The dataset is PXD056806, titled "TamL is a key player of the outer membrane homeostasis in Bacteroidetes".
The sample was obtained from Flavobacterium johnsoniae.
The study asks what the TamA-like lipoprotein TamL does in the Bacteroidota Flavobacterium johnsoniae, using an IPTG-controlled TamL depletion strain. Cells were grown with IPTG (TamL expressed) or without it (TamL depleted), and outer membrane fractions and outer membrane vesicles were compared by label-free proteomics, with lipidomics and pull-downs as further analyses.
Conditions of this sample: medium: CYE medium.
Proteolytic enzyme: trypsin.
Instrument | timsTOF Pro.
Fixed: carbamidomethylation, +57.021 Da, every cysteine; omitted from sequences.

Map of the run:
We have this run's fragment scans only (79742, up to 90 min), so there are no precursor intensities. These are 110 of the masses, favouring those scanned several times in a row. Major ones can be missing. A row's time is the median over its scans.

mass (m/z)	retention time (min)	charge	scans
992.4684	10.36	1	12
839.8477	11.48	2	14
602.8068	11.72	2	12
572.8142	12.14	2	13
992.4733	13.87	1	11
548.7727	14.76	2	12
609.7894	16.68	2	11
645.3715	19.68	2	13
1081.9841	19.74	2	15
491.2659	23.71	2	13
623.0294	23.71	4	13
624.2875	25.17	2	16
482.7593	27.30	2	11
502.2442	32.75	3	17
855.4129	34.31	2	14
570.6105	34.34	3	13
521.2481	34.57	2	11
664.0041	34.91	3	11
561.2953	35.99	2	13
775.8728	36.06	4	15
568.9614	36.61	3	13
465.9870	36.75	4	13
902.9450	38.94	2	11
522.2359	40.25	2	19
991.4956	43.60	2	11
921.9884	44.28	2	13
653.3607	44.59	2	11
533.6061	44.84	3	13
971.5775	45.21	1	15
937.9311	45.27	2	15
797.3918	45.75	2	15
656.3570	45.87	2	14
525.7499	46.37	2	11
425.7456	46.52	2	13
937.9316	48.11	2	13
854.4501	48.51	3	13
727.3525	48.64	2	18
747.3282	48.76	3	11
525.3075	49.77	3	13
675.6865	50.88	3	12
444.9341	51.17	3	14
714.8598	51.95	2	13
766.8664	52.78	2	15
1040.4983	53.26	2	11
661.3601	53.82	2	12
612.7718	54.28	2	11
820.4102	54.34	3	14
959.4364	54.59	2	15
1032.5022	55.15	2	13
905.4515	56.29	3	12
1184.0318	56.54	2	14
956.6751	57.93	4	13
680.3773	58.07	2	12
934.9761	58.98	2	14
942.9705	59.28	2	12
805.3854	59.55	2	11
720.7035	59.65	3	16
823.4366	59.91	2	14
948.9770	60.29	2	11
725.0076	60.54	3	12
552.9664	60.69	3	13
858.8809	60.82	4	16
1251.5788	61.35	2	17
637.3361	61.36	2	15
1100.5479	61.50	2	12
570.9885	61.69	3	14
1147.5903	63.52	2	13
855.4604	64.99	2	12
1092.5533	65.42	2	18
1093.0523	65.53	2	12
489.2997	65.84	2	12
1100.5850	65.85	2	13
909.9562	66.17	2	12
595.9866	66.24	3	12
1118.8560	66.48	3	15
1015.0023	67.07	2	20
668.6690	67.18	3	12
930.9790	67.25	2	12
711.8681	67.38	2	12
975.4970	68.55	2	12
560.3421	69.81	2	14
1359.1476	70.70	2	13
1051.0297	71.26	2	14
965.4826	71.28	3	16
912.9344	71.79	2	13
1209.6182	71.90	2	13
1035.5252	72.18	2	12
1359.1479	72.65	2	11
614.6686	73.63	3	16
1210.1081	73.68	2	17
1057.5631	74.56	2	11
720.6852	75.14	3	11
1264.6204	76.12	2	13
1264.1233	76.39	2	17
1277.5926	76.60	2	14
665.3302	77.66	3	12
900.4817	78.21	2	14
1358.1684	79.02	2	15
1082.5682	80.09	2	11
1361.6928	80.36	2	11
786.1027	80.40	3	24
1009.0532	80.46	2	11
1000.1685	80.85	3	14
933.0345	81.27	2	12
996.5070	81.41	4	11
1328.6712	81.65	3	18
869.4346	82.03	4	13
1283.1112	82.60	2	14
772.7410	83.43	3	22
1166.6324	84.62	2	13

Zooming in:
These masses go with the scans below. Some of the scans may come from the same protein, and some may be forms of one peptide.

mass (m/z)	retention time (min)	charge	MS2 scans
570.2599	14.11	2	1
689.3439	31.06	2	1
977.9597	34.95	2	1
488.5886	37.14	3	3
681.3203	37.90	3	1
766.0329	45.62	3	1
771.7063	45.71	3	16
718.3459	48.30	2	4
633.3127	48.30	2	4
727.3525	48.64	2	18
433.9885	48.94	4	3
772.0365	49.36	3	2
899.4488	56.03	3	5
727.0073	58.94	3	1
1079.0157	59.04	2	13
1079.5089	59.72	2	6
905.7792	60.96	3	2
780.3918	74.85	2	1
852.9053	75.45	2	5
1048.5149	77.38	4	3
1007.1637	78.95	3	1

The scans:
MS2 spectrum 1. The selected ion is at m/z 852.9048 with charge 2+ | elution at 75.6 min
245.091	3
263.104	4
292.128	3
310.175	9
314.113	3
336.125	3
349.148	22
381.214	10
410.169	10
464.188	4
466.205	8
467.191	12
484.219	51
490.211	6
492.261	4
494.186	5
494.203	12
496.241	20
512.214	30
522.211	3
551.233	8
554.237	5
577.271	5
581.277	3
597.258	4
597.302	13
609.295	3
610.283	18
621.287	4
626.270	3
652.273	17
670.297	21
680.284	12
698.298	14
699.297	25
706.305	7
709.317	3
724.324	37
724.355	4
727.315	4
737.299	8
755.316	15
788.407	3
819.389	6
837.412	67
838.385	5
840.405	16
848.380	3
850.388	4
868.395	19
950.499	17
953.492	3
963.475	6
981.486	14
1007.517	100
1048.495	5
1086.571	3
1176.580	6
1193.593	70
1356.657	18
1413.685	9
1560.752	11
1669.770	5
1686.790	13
Fragment assignments: 310.18 is y2; 381.21 is y3; 496.24 is y4; 610.28 is y5; 724.32 is y6; 837.41 is y7; 950.50 is y8; 1007.52 is y9; 1193.59 is y10; 597.30 is y10 2+; 1356.66 is y11; 1413.69 is y12; 1560.75 is y13; 292.13 is b3; 349.15 is b4; 512.21 is b5; 698.30 is b6; 755.32 is b7; 868.40 is b8; 981.49 is b9; 1176.58 is y10-NH3; 494.20 is b5-H2O; 680.28 is b6-H2O; 737.30 is b7-H2O; 850.39 is b8-H2O; 963.48 is b9-H2O; 484.22 is a5; 670.30 is a6; 840.41 is a8; 953.49 is a9; 554.24 is FGYW internal
ID: SGFGYWGILNNN[+0.9840]AYK, 95%
Protein: Porin (Fjoh_1779, A5FJ03)

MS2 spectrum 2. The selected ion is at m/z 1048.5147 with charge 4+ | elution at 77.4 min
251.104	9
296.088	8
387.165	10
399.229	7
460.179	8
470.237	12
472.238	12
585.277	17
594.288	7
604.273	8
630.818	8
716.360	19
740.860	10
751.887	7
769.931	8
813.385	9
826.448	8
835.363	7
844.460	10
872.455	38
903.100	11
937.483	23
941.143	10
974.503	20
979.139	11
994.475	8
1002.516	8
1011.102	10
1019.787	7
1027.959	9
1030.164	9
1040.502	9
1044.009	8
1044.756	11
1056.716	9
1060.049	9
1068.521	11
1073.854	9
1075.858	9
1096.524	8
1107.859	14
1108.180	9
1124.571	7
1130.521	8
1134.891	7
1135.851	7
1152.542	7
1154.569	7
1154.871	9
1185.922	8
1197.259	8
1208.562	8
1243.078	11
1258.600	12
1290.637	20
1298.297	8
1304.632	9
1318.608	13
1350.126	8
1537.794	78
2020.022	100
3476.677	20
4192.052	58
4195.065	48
Fragment assignments: 1537.79 is y15; 2020.02 is y19; 1060.05 is y20 2+; 1124.57 is y21 2+; 472.24 is b5; 716.36 is b7; 872.46 is b9; 1258.60 is b13; 585.28 is b6-H2O; 844.46 is a9; 1044.01 is p-H2O 4+; 470.24 is NLNQ internal
ID: N[+0.9840]GLVSMLGVTNGNLNQSNEEVFYTAGPNTNTTHSPSILAK, 55%
Protein: Porin (Fjoh_1779, A5FJ03), if the peptide is right

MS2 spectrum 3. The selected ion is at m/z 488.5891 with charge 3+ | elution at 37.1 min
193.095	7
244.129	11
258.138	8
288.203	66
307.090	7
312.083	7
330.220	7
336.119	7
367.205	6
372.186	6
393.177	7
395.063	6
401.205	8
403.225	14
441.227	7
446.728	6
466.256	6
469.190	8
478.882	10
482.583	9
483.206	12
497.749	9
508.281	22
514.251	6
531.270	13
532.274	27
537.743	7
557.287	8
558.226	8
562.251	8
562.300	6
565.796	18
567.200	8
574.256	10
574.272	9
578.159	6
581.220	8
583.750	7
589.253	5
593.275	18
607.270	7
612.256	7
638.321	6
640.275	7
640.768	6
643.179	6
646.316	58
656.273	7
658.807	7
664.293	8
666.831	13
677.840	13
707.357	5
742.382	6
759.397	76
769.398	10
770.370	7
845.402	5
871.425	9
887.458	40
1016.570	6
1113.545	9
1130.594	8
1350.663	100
Fragment assignments: 288.20 is y2; 403.23 is y3; 532.27 is y4; 646.32 is y5; 759.40 is y6; 887.46 is y7; 508.28 is y8 2+; 1130.59 is y9; 565.80 is y9 2+; 1350.66 is y11; 531.27 is b9 2+; 742.38 is y6-NH3; 1113.55 is y9-NH3; 557.29 is y9-NH3 2+; 638.32 is y10-H2O 2+; 666.83 is y11-H2O 2+; 401.21 is b7-NH3 2+; 482.58 is p-H2O 3+; 244.13 is DK internal; 336.12 is GYD internal; 372.19 is DKQ internal
ID: LGYDKQLNEDLR, 99%
Protein: Porin (Fjoh_1779, A5FJ03)

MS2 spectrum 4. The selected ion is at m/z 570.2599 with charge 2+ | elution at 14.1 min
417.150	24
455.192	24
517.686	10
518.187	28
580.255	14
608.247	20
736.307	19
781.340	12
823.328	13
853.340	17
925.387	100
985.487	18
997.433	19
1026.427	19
Fragment assignments: 455.19 is y4; 781.34 is y6; 925.39 is y8; 1026.43 is y9
ID: LTGSYYHNAN, 90%
Protein: Porin (Fjoh_1779, A5FJ03)

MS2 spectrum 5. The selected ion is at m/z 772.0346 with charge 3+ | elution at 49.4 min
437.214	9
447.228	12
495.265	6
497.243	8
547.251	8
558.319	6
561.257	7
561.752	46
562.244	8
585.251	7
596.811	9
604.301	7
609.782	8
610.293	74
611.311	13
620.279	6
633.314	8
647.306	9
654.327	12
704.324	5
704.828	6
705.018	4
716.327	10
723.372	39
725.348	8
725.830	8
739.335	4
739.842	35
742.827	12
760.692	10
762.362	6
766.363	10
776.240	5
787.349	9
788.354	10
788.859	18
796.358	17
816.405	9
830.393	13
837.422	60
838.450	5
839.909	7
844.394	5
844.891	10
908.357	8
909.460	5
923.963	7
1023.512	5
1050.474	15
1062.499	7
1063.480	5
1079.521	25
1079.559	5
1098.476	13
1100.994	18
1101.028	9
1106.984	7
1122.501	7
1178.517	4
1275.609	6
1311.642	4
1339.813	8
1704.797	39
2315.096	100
Fragment assignments: 447.23 is y4; 610.29 is y5; 723.37 is y6; 837.42 is y7; 1079.52 is y10; 596.81 is y11 2+; 654.33 is y12 2+; 1050.47 is y19 2+; 1100.99 is y20 2+; 1122.50 is b10; 561.75 is b10 2+; 739.34 is b14 2+; 796.36 is b15 2+; 1704.80 is b16; 1062.50 is y10-NH3; 609.78 is b11-NH3 2+; 787.35 is b15-H2O 2+; 844.39 is b16-NH3 2+; 766.36 is p-NH3 3+
ID: LTGSYYHNAN[+0.9840]LGNANIYSANR, 50%; or LTGSYYHN[+0.9840]ANLGNANIYSANR, 35%
Protein: Porin (Fjoh_1779, A5FJ03)

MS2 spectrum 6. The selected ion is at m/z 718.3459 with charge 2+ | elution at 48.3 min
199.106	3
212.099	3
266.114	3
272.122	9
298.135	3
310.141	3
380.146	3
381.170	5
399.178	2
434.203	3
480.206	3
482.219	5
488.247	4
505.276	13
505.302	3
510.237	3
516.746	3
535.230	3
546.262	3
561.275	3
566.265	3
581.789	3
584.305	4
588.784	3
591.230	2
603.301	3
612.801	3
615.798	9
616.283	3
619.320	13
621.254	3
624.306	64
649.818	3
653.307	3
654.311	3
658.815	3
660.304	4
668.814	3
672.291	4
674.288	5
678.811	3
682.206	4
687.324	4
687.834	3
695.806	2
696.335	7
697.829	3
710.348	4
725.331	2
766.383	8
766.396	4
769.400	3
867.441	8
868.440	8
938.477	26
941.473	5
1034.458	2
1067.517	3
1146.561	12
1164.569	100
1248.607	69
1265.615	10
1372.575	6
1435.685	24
Fragment assignments: 505.28 is y4; 619.32 is y5; 766.38 is y6; 867.44 is y7; 938.48 is y8; 1067.52 is y9; 1164.57 is y10; 1265.62 is y11; 272.12 is b3; 488.25 is y4-NH3; 1146.56 is y10-H2O; 624.31 is y11-H2O 2+; 480.21 is b5-H2O; 1435.69 is p; 199.11 is TP internal; 434.20 is ATFN internal; 868.44 is y7 13C
ID: T[-18.0106]STPEATFNPNFK, 30%; or TST[-18.0106]PEATFNPNFK, 30%; or TS[-18.0106]TPEATFNPNFK, 25%
Protein: Porin (Fjoh_1779, A5FJ03)

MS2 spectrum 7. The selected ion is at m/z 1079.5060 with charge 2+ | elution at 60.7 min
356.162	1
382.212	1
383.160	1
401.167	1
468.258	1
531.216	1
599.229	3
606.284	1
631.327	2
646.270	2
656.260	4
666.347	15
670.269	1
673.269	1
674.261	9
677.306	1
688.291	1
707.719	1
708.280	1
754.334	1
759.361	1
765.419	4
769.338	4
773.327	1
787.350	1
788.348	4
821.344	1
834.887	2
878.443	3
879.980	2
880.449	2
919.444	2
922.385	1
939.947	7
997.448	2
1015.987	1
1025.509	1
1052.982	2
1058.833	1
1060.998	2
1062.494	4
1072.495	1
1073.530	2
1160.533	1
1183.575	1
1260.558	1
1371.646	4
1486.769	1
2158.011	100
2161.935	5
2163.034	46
Fragment assignments: 666.35 is y6; 765.42 is y7; 880.45 is y8; 1183.58 is y11; 1371.65 is y13; 878.44 is y17 2+; 674.26 is b7; 787.35 is b8; 656.26 is b7-H2O; 769.34 is b8-H2O; 1260.56 is b13-H2O; 646.27 is a7; 2158.01 is p
ID: TDADGN[+0.9840]VISTTTTDVPTSFSK, 85%
Protein: Porin (Fjoh_1779, A5FJ03)

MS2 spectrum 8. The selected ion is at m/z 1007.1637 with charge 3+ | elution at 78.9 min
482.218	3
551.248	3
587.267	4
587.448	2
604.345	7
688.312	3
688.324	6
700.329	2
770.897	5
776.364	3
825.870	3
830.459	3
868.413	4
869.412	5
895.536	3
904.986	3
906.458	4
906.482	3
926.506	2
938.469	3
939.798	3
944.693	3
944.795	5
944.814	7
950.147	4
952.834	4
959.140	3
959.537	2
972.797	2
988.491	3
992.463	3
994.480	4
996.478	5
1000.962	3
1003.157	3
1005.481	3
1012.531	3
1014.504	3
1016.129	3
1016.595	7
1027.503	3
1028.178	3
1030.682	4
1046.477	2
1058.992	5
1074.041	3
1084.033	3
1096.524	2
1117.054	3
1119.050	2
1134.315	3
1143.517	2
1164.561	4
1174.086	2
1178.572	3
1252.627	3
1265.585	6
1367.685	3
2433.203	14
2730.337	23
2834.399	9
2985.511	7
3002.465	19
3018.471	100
Fragment assignments: 604.35 is y5; 2433.20 is y20; 1252.63 is y21 2+; 2730.34 is y23; 587.27 is b6; 688.31 is b7; 1046.48 is b10; 868.41 is b15 2+; 1265.59 is b22 2+; 1027.50 is y17-NH3 2+; 1084.03 is y18-H2O 2+
ID: TSTPEATFNPNFKNWATTYMINPFVK, 90%
Protein: Porin (Fjoh_1779, A5FJ03)

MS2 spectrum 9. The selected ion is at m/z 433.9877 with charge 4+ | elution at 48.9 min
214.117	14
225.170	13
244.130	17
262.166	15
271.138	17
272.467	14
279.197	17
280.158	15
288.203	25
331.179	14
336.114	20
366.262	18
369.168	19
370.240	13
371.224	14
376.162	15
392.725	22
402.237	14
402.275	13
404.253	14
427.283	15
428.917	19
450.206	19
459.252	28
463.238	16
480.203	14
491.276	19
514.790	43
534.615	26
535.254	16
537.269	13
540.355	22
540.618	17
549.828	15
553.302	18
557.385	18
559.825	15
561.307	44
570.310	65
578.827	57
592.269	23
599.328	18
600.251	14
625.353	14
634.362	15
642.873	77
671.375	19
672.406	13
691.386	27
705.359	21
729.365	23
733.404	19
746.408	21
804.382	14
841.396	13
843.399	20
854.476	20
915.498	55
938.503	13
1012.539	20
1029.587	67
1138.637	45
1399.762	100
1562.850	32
Relative to scan 3, the neutral mass is about 269.18 Da heavier. Shared peaks include that scan's y2. Moved by the same mass, divided by the ion's charge: that scan's y3 to 672.41 (y5 here), y5 to 915.50 (y7 here), y8 2+ to 642.87 (y10 2+ here), y9 to 1399.76 (y11 here).
Fragment assignments: 288.20 is y2; 557.39 is y4; 279.20 is y4 2+; 672.41 is y5; 915.50 is y7; 514.79 is y8 2+; 578.83 is y9 2+; 642.87 is y10 2+; 428.92 is y10 3+; 1399.76 is y11; 1562.85 is y12; 540.62 is y13 3+; 705.36 is b6; 427.28 is y3-NH3; 540.36 is y4-NH3; 392.73 is y6-NH3 2+; 1138.64 is y9-H2O; 570.31 is y9-NH3 2+; 634.36 is y10-NH3 2+; 691.39 is y11-H2O 2+; 244.13 is DK internal
ID: LGYDKQLNEDLRIR, 99%
Protein: Porin (Fjoh_1779, A5FJ03)

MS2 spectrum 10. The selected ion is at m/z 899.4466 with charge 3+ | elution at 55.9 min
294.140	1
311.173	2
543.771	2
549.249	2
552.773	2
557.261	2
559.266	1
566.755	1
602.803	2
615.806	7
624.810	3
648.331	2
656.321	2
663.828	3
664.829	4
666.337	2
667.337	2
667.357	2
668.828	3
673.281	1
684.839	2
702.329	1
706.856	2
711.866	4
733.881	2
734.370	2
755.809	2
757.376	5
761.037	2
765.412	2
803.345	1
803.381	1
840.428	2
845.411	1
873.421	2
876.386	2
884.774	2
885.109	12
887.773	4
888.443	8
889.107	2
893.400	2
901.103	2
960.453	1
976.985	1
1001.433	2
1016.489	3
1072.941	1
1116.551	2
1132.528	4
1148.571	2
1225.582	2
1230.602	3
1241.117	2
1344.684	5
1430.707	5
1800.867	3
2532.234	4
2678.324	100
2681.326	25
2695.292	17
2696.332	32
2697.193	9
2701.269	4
Fragment assignments: 666.34 is y6; 765.41 is y7; 733.88 is y14 2+; 840.43 is y16 2+; 1241.12 is y24 2+; 960.45 is b9; 1230.60 is b12; 615.81 is b12 2+; 1430.71 is b14; 757.38 is b15 2+; 648.33 is y6-H2O; 624.81 is y12-H2O 2+; 668.83 is y13-NH3 2+; 311.17 is b3-H2O; 557.26 is b11-H2O 2+; 663.83 is b13-NH3 2+; 706.86 is b14-H2O 2+; 2532.23 is b25-H2O; 2696.33 is p
ID: NTITKTDADGNVIST[-18.0106]TTTDVPTSFSK, 15%; or NTITKTDADGNVISTT[-18.0106]TTDVPTSFSK, 5%; or NTITKTDADGNVISTTT[-18.0106]TDVPTSFSK, 5%; or NTITKTDADGNVISTTTT[-18.0106]DVPTSFSK, 5%
Protein: Porin (Fjoh_1779, A5FJ03), if the peptide is right

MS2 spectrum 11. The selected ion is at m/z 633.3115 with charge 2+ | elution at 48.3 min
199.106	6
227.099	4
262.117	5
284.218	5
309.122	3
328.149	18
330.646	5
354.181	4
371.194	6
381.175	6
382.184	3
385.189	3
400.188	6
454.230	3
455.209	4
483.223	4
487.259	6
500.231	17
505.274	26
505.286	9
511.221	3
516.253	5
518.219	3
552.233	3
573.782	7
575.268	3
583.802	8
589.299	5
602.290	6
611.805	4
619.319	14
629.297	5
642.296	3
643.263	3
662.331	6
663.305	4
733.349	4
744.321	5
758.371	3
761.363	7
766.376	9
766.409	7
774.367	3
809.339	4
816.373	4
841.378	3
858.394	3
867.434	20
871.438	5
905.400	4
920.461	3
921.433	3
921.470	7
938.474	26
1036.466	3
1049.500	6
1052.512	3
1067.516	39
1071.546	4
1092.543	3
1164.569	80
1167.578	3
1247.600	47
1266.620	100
Fragment assignments: 505.27 is y4; 619.32 is y5; 766.38 is y6; 867.43 is y7; 938.47 is y8; 1067.52 is y9; 1164.57 is y10; 199.11 is b2; 328.15 is b3; 500.23 is b5; 858.39 is b8; 602.29 is y5-NH3; 920.46 is y8-H2O; 921.43 is y8-NH3; 1049.50 is y9-H2O; 573.78 is y10-H2O 2+; 381.18 is b4-H2O; 629.30 is b6-H2O; 744.32 is b7-NH3; 841.38 is b8-NH3; 262.12 is FN internal
ID: TPEATFNPNFK, 99%
Protein: Porin (Fjoh_1779, A5FJ03)

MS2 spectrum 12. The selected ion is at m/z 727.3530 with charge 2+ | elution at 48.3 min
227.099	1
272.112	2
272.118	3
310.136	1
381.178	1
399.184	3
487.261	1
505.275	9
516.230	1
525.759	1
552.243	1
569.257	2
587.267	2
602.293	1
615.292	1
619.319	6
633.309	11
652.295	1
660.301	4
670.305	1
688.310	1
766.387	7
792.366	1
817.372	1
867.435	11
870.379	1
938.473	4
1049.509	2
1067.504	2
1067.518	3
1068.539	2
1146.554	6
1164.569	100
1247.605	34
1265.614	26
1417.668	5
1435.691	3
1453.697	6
Against scan 11, the neutral mass is about 188.08 Da heavier. Recurring here: that scan's y4, y5, y6, y7, y8, y9 and y10. Shifted by that mass: that scan's b3 to 516.23 (b5 here), b5 to 688.31 (b7 here).
Fragment assignments: 505.28 is y4; 619.32 is y5; 766.39 is y6; 867.44 is y7; 938.47 is y8; 1067.52 is y9; 1164.57 is y10; 1265.61 is y11; 633.31 is y11 2+; 516.23 is b5; 587.27 is b6; 688.31 is b7; 602.29 is y5-NH3; 1049.51 is y9-H2O; 1146.55 is y10-H2O; 1247.61 is y11-H2O; 569.26 is b6-H2O; 670.31 is b7-H2O; 817.37 is b8-H2O; 1453.70 is p; 399.18 is TPEA internal; 660.30 is PEATFN internal
ID: TSTPEATFNPNFK, 99%
Protein: Porin (Fjoh_1779, A5FJ03)

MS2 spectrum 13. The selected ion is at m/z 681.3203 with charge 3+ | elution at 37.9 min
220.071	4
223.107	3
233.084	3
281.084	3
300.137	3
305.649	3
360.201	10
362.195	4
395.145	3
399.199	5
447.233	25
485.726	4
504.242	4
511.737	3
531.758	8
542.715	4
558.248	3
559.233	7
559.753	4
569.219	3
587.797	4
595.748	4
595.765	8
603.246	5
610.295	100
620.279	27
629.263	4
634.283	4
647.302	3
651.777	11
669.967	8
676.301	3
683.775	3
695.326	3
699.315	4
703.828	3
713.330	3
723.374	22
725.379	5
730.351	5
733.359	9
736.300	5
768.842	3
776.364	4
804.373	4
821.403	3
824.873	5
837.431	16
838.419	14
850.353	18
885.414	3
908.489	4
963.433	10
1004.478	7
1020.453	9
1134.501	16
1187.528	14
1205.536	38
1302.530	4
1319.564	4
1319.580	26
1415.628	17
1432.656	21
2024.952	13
Fragment assignments: 360.20 is y3; 447.23 is y4; 610.30 is y5; 305.65 is y5 2+; 723.37 is y6; 362.20 is y6 2+; 837.43 is y7; 736.30 is b6; 850.35 is b7; 963.43 is b8; 1020.45 is b9; 1134.50 is b10; 1205.54 is b11; 1319.58 is b12; 1432.66 is b13; 1004.48 is y9-H2O; 531.76 is y10-NH3 2+; 587.80 is y11-H2O 2+; 559.23 is b10-NH3 2+; 1187.53 is b11-H2O; 1302.53 is b12-NH3; 651.78 is b12-NH3 2+; 1415.63 is b13-NH3; 223.11 is a2; 399.20 is NLGN internal
ID: SYYHNANLGNANIYSANR, 99%
Protein: Porin (Fjoh_1779, A5FJ03)

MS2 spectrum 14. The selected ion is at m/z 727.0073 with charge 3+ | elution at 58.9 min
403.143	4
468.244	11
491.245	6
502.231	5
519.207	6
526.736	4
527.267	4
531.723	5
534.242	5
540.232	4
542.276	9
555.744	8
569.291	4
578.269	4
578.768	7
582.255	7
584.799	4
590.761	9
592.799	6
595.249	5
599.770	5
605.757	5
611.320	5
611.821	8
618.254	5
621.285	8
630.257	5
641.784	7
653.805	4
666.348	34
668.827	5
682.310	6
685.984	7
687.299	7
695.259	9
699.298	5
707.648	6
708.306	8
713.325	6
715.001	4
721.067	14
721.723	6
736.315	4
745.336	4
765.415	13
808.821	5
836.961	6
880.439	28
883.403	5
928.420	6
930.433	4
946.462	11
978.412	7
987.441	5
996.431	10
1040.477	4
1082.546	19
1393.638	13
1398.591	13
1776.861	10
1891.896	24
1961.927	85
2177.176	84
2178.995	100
Fragment assignments: no ion series assigned
ID: unidentified

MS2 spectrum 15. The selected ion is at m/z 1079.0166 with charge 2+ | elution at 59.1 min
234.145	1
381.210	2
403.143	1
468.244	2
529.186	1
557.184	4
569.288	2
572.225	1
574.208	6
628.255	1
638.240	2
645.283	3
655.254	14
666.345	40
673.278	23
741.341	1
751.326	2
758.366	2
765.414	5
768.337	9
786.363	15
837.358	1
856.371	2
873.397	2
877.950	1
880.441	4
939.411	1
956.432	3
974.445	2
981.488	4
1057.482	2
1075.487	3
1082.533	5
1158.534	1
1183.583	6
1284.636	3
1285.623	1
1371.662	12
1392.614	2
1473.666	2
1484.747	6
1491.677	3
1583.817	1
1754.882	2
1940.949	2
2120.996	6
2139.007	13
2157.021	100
Compared with scan 7, the neutral mass is about 0.98 Da lighter. The peaks in common include scan 7's y6, y7, y8, y11 and y13. Moved by the same mass, divided by the ion's charge: that scan's b7 to 673.28, b8 to 786.36, y17 2+ to 877.95.
Fragment assignments: 234.15 is y2; 381.21 is y3; 468.24 is y4; 569.29 is y5; 666.35 is y6; 765.41 is y7; 880.44 is y8; 981.49 is y9; 1082.53 is y10; 1183.58 is y11; 1284.64 is y12; 1371.66 is y13; 1484.75 is y14; 1583.82 is y15; 1754.88 is y17; 877.95 is y17 2+; 1940.95 is y19; 403.14 is b4; 574.21 is b6; 673.28 is b7; 786.36 is b8; 873.40 is b9; 974.45 is b10; 1075.49 is b11; 1392.61 is b14; 1491.68 is b15; 557.18 is b6-NH3; 856.37 is b9-NH3; 956.43 is b10-H2O; 1057.48 is b11-H2O; 1158.53 is b12-H2O; 1473.67 is b15-H2O; 645.28 is a7; 758.37 is a8; 2157.02 is p
ID: TDADGNVISTTTTDVPTSFSK, 99%
Protein: Porin (Fjoh_1779, A5FJ03)

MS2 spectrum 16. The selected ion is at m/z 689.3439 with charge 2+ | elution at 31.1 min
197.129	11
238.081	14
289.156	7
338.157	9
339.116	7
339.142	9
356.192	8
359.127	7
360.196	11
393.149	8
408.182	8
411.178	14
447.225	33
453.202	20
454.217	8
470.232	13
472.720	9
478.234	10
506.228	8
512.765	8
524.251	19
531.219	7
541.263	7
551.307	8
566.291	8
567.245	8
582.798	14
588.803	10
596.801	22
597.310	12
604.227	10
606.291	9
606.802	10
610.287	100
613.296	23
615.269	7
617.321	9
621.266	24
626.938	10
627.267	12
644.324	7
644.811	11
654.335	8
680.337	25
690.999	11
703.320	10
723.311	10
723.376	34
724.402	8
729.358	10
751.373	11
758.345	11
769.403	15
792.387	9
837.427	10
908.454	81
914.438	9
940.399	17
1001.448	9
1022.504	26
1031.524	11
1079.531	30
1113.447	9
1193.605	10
Relative to scan 13, the neutral mass is about 664.27 Da lighter. The peaks in common include scan 13's y3, y4, y5, y6 and y7. Moved by the same mass: scan 13's b9 to 356.19 (b4 here), b10 to 470.23 (b5 here), b11 to 541.26 (b6 here).
Fragment assignments: 289.16 is y2; 360.20 is y3; 447.23 is y4; 610.29 is y5; 723.38 is y6; 837.43 is y7; 908.45 is y8; 1022.50 is y9; 1079.53 is y10; 596.80 is y11 2+; 356.19 is b4; 470.23 is b5; 541.26 is b6; 644.81 is y12-H2O 2+; 453.20 is b5-NH3; 524.25 is b6-NH3; 751.37 is b8-NH3; 914.44 is b9-NH3; 1001.45 is b10-NH3; 680.34 is p-H2O 2+
ID: ANLGNANIYSANR, 99%
Protein: Porin (Fjoh_1779, A5FJ03)

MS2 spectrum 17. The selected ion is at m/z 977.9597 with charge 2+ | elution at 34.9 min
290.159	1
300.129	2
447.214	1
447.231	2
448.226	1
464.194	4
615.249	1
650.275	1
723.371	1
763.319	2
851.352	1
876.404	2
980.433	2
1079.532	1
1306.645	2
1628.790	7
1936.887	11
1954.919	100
Compared with scan 13, this peptide measures about 87.03 Da lighter. Shared peaks include scan 13's y4 and y6. Shifted by that mass: scan 13's b7 to 763.32 (b6 here), b8 to 876.40 (b7 here).
Fragment assignments: 447.23 is y4; 723.37 is y6; 1079.53 is y10; 1306.65 is y12; 1628.79 is y15; 464.19 is b3; 763.32 is b6; 876.40 is b7; 1954.92 is p
ID: YYHNANLGNANIYSANR, 90%
Protein: Porin (Fjoh_1779, A5FJ03)

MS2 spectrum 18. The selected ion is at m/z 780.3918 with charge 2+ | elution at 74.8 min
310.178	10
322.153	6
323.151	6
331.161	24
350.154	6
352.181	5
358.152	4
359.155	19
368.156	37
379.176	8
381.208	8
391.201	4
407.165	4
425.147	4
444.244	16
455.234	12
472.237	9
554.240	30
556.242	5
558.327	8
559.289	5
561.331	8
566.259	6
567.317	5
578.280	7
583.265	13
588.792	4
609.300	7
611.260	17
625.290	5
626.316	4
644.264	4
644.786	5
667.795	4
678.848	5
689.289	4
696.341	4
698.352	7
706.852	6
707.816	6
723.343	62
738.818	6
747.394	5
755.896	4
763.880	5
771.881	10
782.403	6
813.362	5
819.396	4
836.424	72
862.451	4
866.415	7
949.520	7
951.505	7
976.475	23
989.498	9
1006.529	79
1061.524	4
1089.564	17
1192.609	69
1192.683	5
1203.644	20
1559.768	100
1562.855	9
Fragment assignments: 310.18 is y2; 381.21 is y3; 609.30 is y5; 723.34 is y6; 836.42 is y7; 1006.53 is y9; 1192.61 is y10; 706.85 is y12 2+; 368.16 is b3; 554.24 is b4; 611.26 is b5; 819.40 is y7-NH3; 989.50 is y9-NH3; 350.15 is b3-H2O; 583.27 is a5; 771.88 is p-NH3 2+; 1559.77 is p
ID: FGYWGILNNNAYK, 90%
Protein: Porin (Fjoh_1779, A5FJ03)

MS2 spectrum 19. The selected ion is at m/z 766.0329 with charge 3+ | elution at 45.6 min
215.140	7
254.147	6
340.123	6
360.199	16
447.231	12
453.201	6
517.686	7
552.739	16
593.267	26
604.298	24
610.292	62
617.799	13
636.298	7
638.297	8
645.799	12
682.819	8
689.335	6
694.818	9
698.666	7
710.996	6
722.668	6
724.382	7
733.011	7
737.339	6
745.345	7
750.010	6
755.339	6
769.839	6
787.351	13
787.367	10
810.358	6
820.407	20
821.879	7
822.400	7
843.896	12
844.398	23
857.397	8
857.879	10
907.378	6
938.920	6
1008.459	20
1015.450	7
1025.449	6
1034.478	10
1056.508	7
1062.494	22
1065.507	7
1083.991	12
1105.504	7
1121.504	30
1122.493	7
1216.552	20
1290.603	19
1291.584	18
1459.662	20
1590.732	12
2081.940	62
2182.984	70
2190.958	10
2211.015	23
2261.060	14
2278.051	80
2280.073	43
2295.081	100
Fragment assignments: 360.20 is y3; 447.23 is y4; 610.29 is y5; 1062.49 is y10; 2081.94 is y19; 2182.98 is y20; 215.14 is b2; 1121.50 is b10; 617.80 is b11 2+; 694.82 is b13 2+; 1459.66 is b14; 787.35 is b15 2+; 843.90 is b16 2+; 593.27 is y5-NH3; 820.41 is y7-NH3; 254.15 is b3-H2O; 552.74 is b10-NH3 2+; 340.12 is GN[-17.0265]AN internal; 844.40 is b16 2+ 13C
ID: LTGSYYHNANLGN[-17.0265]ANIYSANR, 40%; or LTGSYYHNANLGNAN[-17.0265]IYSANR, 35%
Protein: Porin (Fjoh_1779, A5FJ03), if the peptide is right

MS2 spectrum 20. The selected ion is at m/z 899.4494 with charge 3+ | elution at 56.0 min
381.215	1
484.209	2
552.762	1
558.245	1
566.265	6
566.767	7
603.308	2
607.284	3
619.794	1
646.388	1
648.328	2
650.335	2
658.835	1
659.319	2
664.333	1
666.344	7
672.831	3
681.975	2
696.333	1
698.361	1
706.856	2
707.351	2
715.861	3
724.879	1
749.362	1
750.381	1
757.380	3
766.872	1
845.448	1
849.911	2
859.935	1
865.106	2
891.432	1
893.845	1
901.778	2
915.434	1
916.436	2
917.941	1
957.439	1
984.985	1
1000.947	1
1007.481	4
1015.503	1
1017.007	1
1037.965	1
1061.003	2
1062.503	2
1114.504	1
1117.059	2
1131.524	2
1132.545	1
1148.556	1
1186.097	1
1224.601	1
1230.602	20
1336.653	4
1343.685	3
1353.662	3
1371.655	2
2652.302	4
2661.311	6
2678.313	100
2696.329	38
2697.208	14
Fragment assignments: no ion series assigned
ID: no reliable match

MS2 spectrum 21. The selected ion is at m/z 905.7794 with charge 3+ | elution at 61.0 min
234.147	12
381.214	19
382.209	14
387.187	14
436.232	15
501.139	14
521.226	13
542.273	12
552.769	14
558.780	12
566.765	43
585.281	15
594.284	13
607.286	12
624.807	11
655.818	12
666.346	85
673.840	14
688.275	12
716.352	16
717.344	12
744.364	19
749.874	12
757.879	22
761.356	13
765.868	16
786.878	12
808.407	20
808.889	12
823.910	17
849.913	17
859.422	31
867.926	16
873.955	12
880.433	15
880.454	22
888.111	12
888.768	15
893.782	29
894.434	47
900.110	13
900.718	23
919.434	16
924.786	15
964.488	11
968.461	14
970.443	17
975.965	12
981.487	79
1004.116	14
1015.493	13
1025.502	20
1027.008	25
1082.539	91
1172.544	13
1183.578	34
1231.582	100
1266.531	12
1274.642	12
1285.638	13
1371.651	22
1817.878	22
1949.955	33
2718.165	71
Fragment assignments: 234.15 is y2; 381.21 is y3; 666.35 is y6; 880.43 is y8; 981.49 is y9; 1082.54 is y10; 1183.58 is y11; 1371.65 is y13; 566.77 is b11 2+; 1231.58 is b12; 716.35 is b14 2+; 867.93 is b17 2+; 975.97 is b19 2+; 1025.50 is b20 2+; 542.27 is b5-NH3; 607.29 is b12-H2O 2+; 757.88 is b15-H2O 2+; 808.41 is b16-H2O 2+; 808.89 is b16-NH3 2+; 859.42 is b17-NH3 2+; 1817.88 is b18-H2O; 900.11 is p-NH3 3+
ID: N[+0.9840]TITKTDADGNVISTTTTDVPTSFSK, 40%; or NTITKTDADGN[+0.9840]VISTTTTDVPTSFSK, 40%
Protein: Porin (Fjoh_1779, A5FJ03)

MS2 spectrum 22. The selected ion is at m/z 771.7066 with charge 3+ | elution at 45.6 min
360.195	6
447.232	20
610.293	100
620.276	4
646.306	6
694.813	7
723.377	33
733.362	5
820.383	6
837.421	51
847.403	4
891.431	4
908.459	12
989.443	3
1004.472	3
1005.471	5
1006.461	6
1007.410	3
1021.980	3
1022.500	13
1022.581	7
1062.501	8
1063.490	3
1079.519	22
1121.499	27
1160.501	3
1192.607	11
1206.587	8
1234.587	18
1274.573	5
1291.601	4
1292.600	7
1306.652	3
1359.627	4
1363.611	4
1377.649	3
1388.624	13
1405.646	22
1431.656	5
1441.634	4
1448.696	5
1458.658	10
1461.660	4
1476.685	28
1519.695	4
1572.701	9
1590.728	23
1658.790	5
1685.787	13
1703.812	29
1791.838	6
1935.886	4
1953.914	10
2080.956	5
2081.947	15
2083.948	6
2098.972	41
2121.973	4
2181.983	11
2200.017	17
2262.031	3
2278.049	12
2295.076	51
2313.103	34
Against scan 13, this peptide measures about 271.16 Da heavier. The peaks in common include that scan's y3, y4, y5, y6 and y7. Shifted by that mass: scan 13's b7 to 1121.50 (b10 here), b8 to 1234.59 (b11 here), b9 to 1291.60 (b12 here), b10 to 1405.65 (b13 here), b11 to 1476.69 (b14 here).
Fragment assignments: 360.20 is y3; 447.23 is y4; 610.29 is y5; 723.38 is y6; 837.42 is y7; 908.46 is y8; 1022.50 is y9; 1079.52 is y10; 1192.61 is y11; 1306.65 is y12; 1791.84 is y16; 2098.97 is y19; 2200.02 is y20; 1121.50 is b10; 1234.59 is b11; 1291.60 is b12; 646.31 is b12 2+; 1405.65 is b13; 1476.69 is b14; 1590.73 is b15; 1703.81 is b16; 1953.91 is b18; 891.43 is y8-NH3; 1005.47 is y9-NH3; 1062.50 is y10-NH3; 2080.96 is y19-H2O; 2081.95 is y19-NH3; 989.44 is b9-H2O; 1274.57 is b12-NH3; 1388.62 is b13-NH3; 694.81 is b13-NH3 2+; 1685.79 is b16-H2O; 1935.89 is b18-H2O; 2121.97 is b20-NH3; 1206.59 is a11; 1377.65 is a13; 1448.70 is a14; 2313.10 is p
ID: LTGSYYHNANLGNANIYSANR, 99%
Protein: Porin (Fjoh_1779, A5FJ03)

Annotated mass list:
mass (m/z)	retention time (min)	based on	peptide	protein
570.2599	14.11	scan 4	LTGSYYHNAN	Porin (A5FJ03)
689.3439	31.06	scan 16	ANLGNANIYSANR	Porin (A5FJ03)
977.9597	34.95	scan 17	YYHNANLGNANIYSANR	Porin (A5FJ03)
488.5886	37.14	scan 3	LGYDKQLNEDLR	Porin (A5FJ03)
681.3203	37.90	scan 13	SYYHNANLGNANIYSANR	Porin (A5FJ03)
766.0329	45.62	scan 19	LTGSYYHNANLGN[-17.0265]ANIYSANR (only a guess)	Porin (A5FJ03), if the peptide is right
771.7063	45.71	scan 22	LTGSYYHNANLGNANIYSANR	Porin (A5FJ03)
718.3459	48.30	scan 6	T[-18.0106]STPEATFNPNFK (site uncertain)	Porin (A5FJ03)
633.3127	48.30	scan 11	TPEATFNPNFK	Porin (A5FJ03)
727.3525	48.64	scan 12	TSTPEATFNPNFK	Porin (A5FJ03)
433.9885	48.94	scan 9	LGYDKQLNEDLRIR	Porin (A5FJ03)
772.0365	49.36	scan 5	LTGSYYHNAN[+0.9840]LGNANIYSANR (site uncertain)	Porin (A5FJ03)
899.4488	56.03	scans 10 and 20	NTITKTDADGNVIST[-18.0106]TTTDVPTSFSK (only a guess)	Porin (A5FJ03), if the peptide is right
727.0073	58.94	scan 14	unassigned	-
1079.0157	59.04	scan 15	TDADGNVISTTTTDVPTSFSK	Porin (A5FJ03)
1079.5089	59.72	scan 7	TDADGN[+0.9840]VISTTTTDVPTSFSK	Porin (A5FJ03)
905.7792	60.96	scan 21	N[+0.9840]TITKTDADGNVISTTTTDVPTSFSK (site uncertain)	Porin (A5FJ03)
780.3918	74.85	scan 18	FGYWGILNNNAYK	Porin (A5FJ03)
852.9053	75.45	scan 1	SGFGYWGILNNN[+0.9840]AYK	Porin (A5FJ03)
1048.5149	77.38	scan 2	N[+0.9840]GLVSMLGVTNGNLNQSNEEVFYTAGPNTNTTHSPSILAK (uncertain)	Porin (A5FJ03), if the peptide is right
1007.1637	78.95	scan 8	TSTPEATFNPNFKNWATTYMINPFVK	Porin (A5FJ03)

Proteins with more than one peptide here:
- Scans 1, 3, 4, 5, 6, 7, 8, 9, 11, 12, 13, 15, 16, 17, 18, 21 and 22: 14 peptides of Porin (Fjoh_1779, A5FJ03). These scans cover residues 255-356 of its 483 residues. Scans 2, 10 and 19 may belong here too.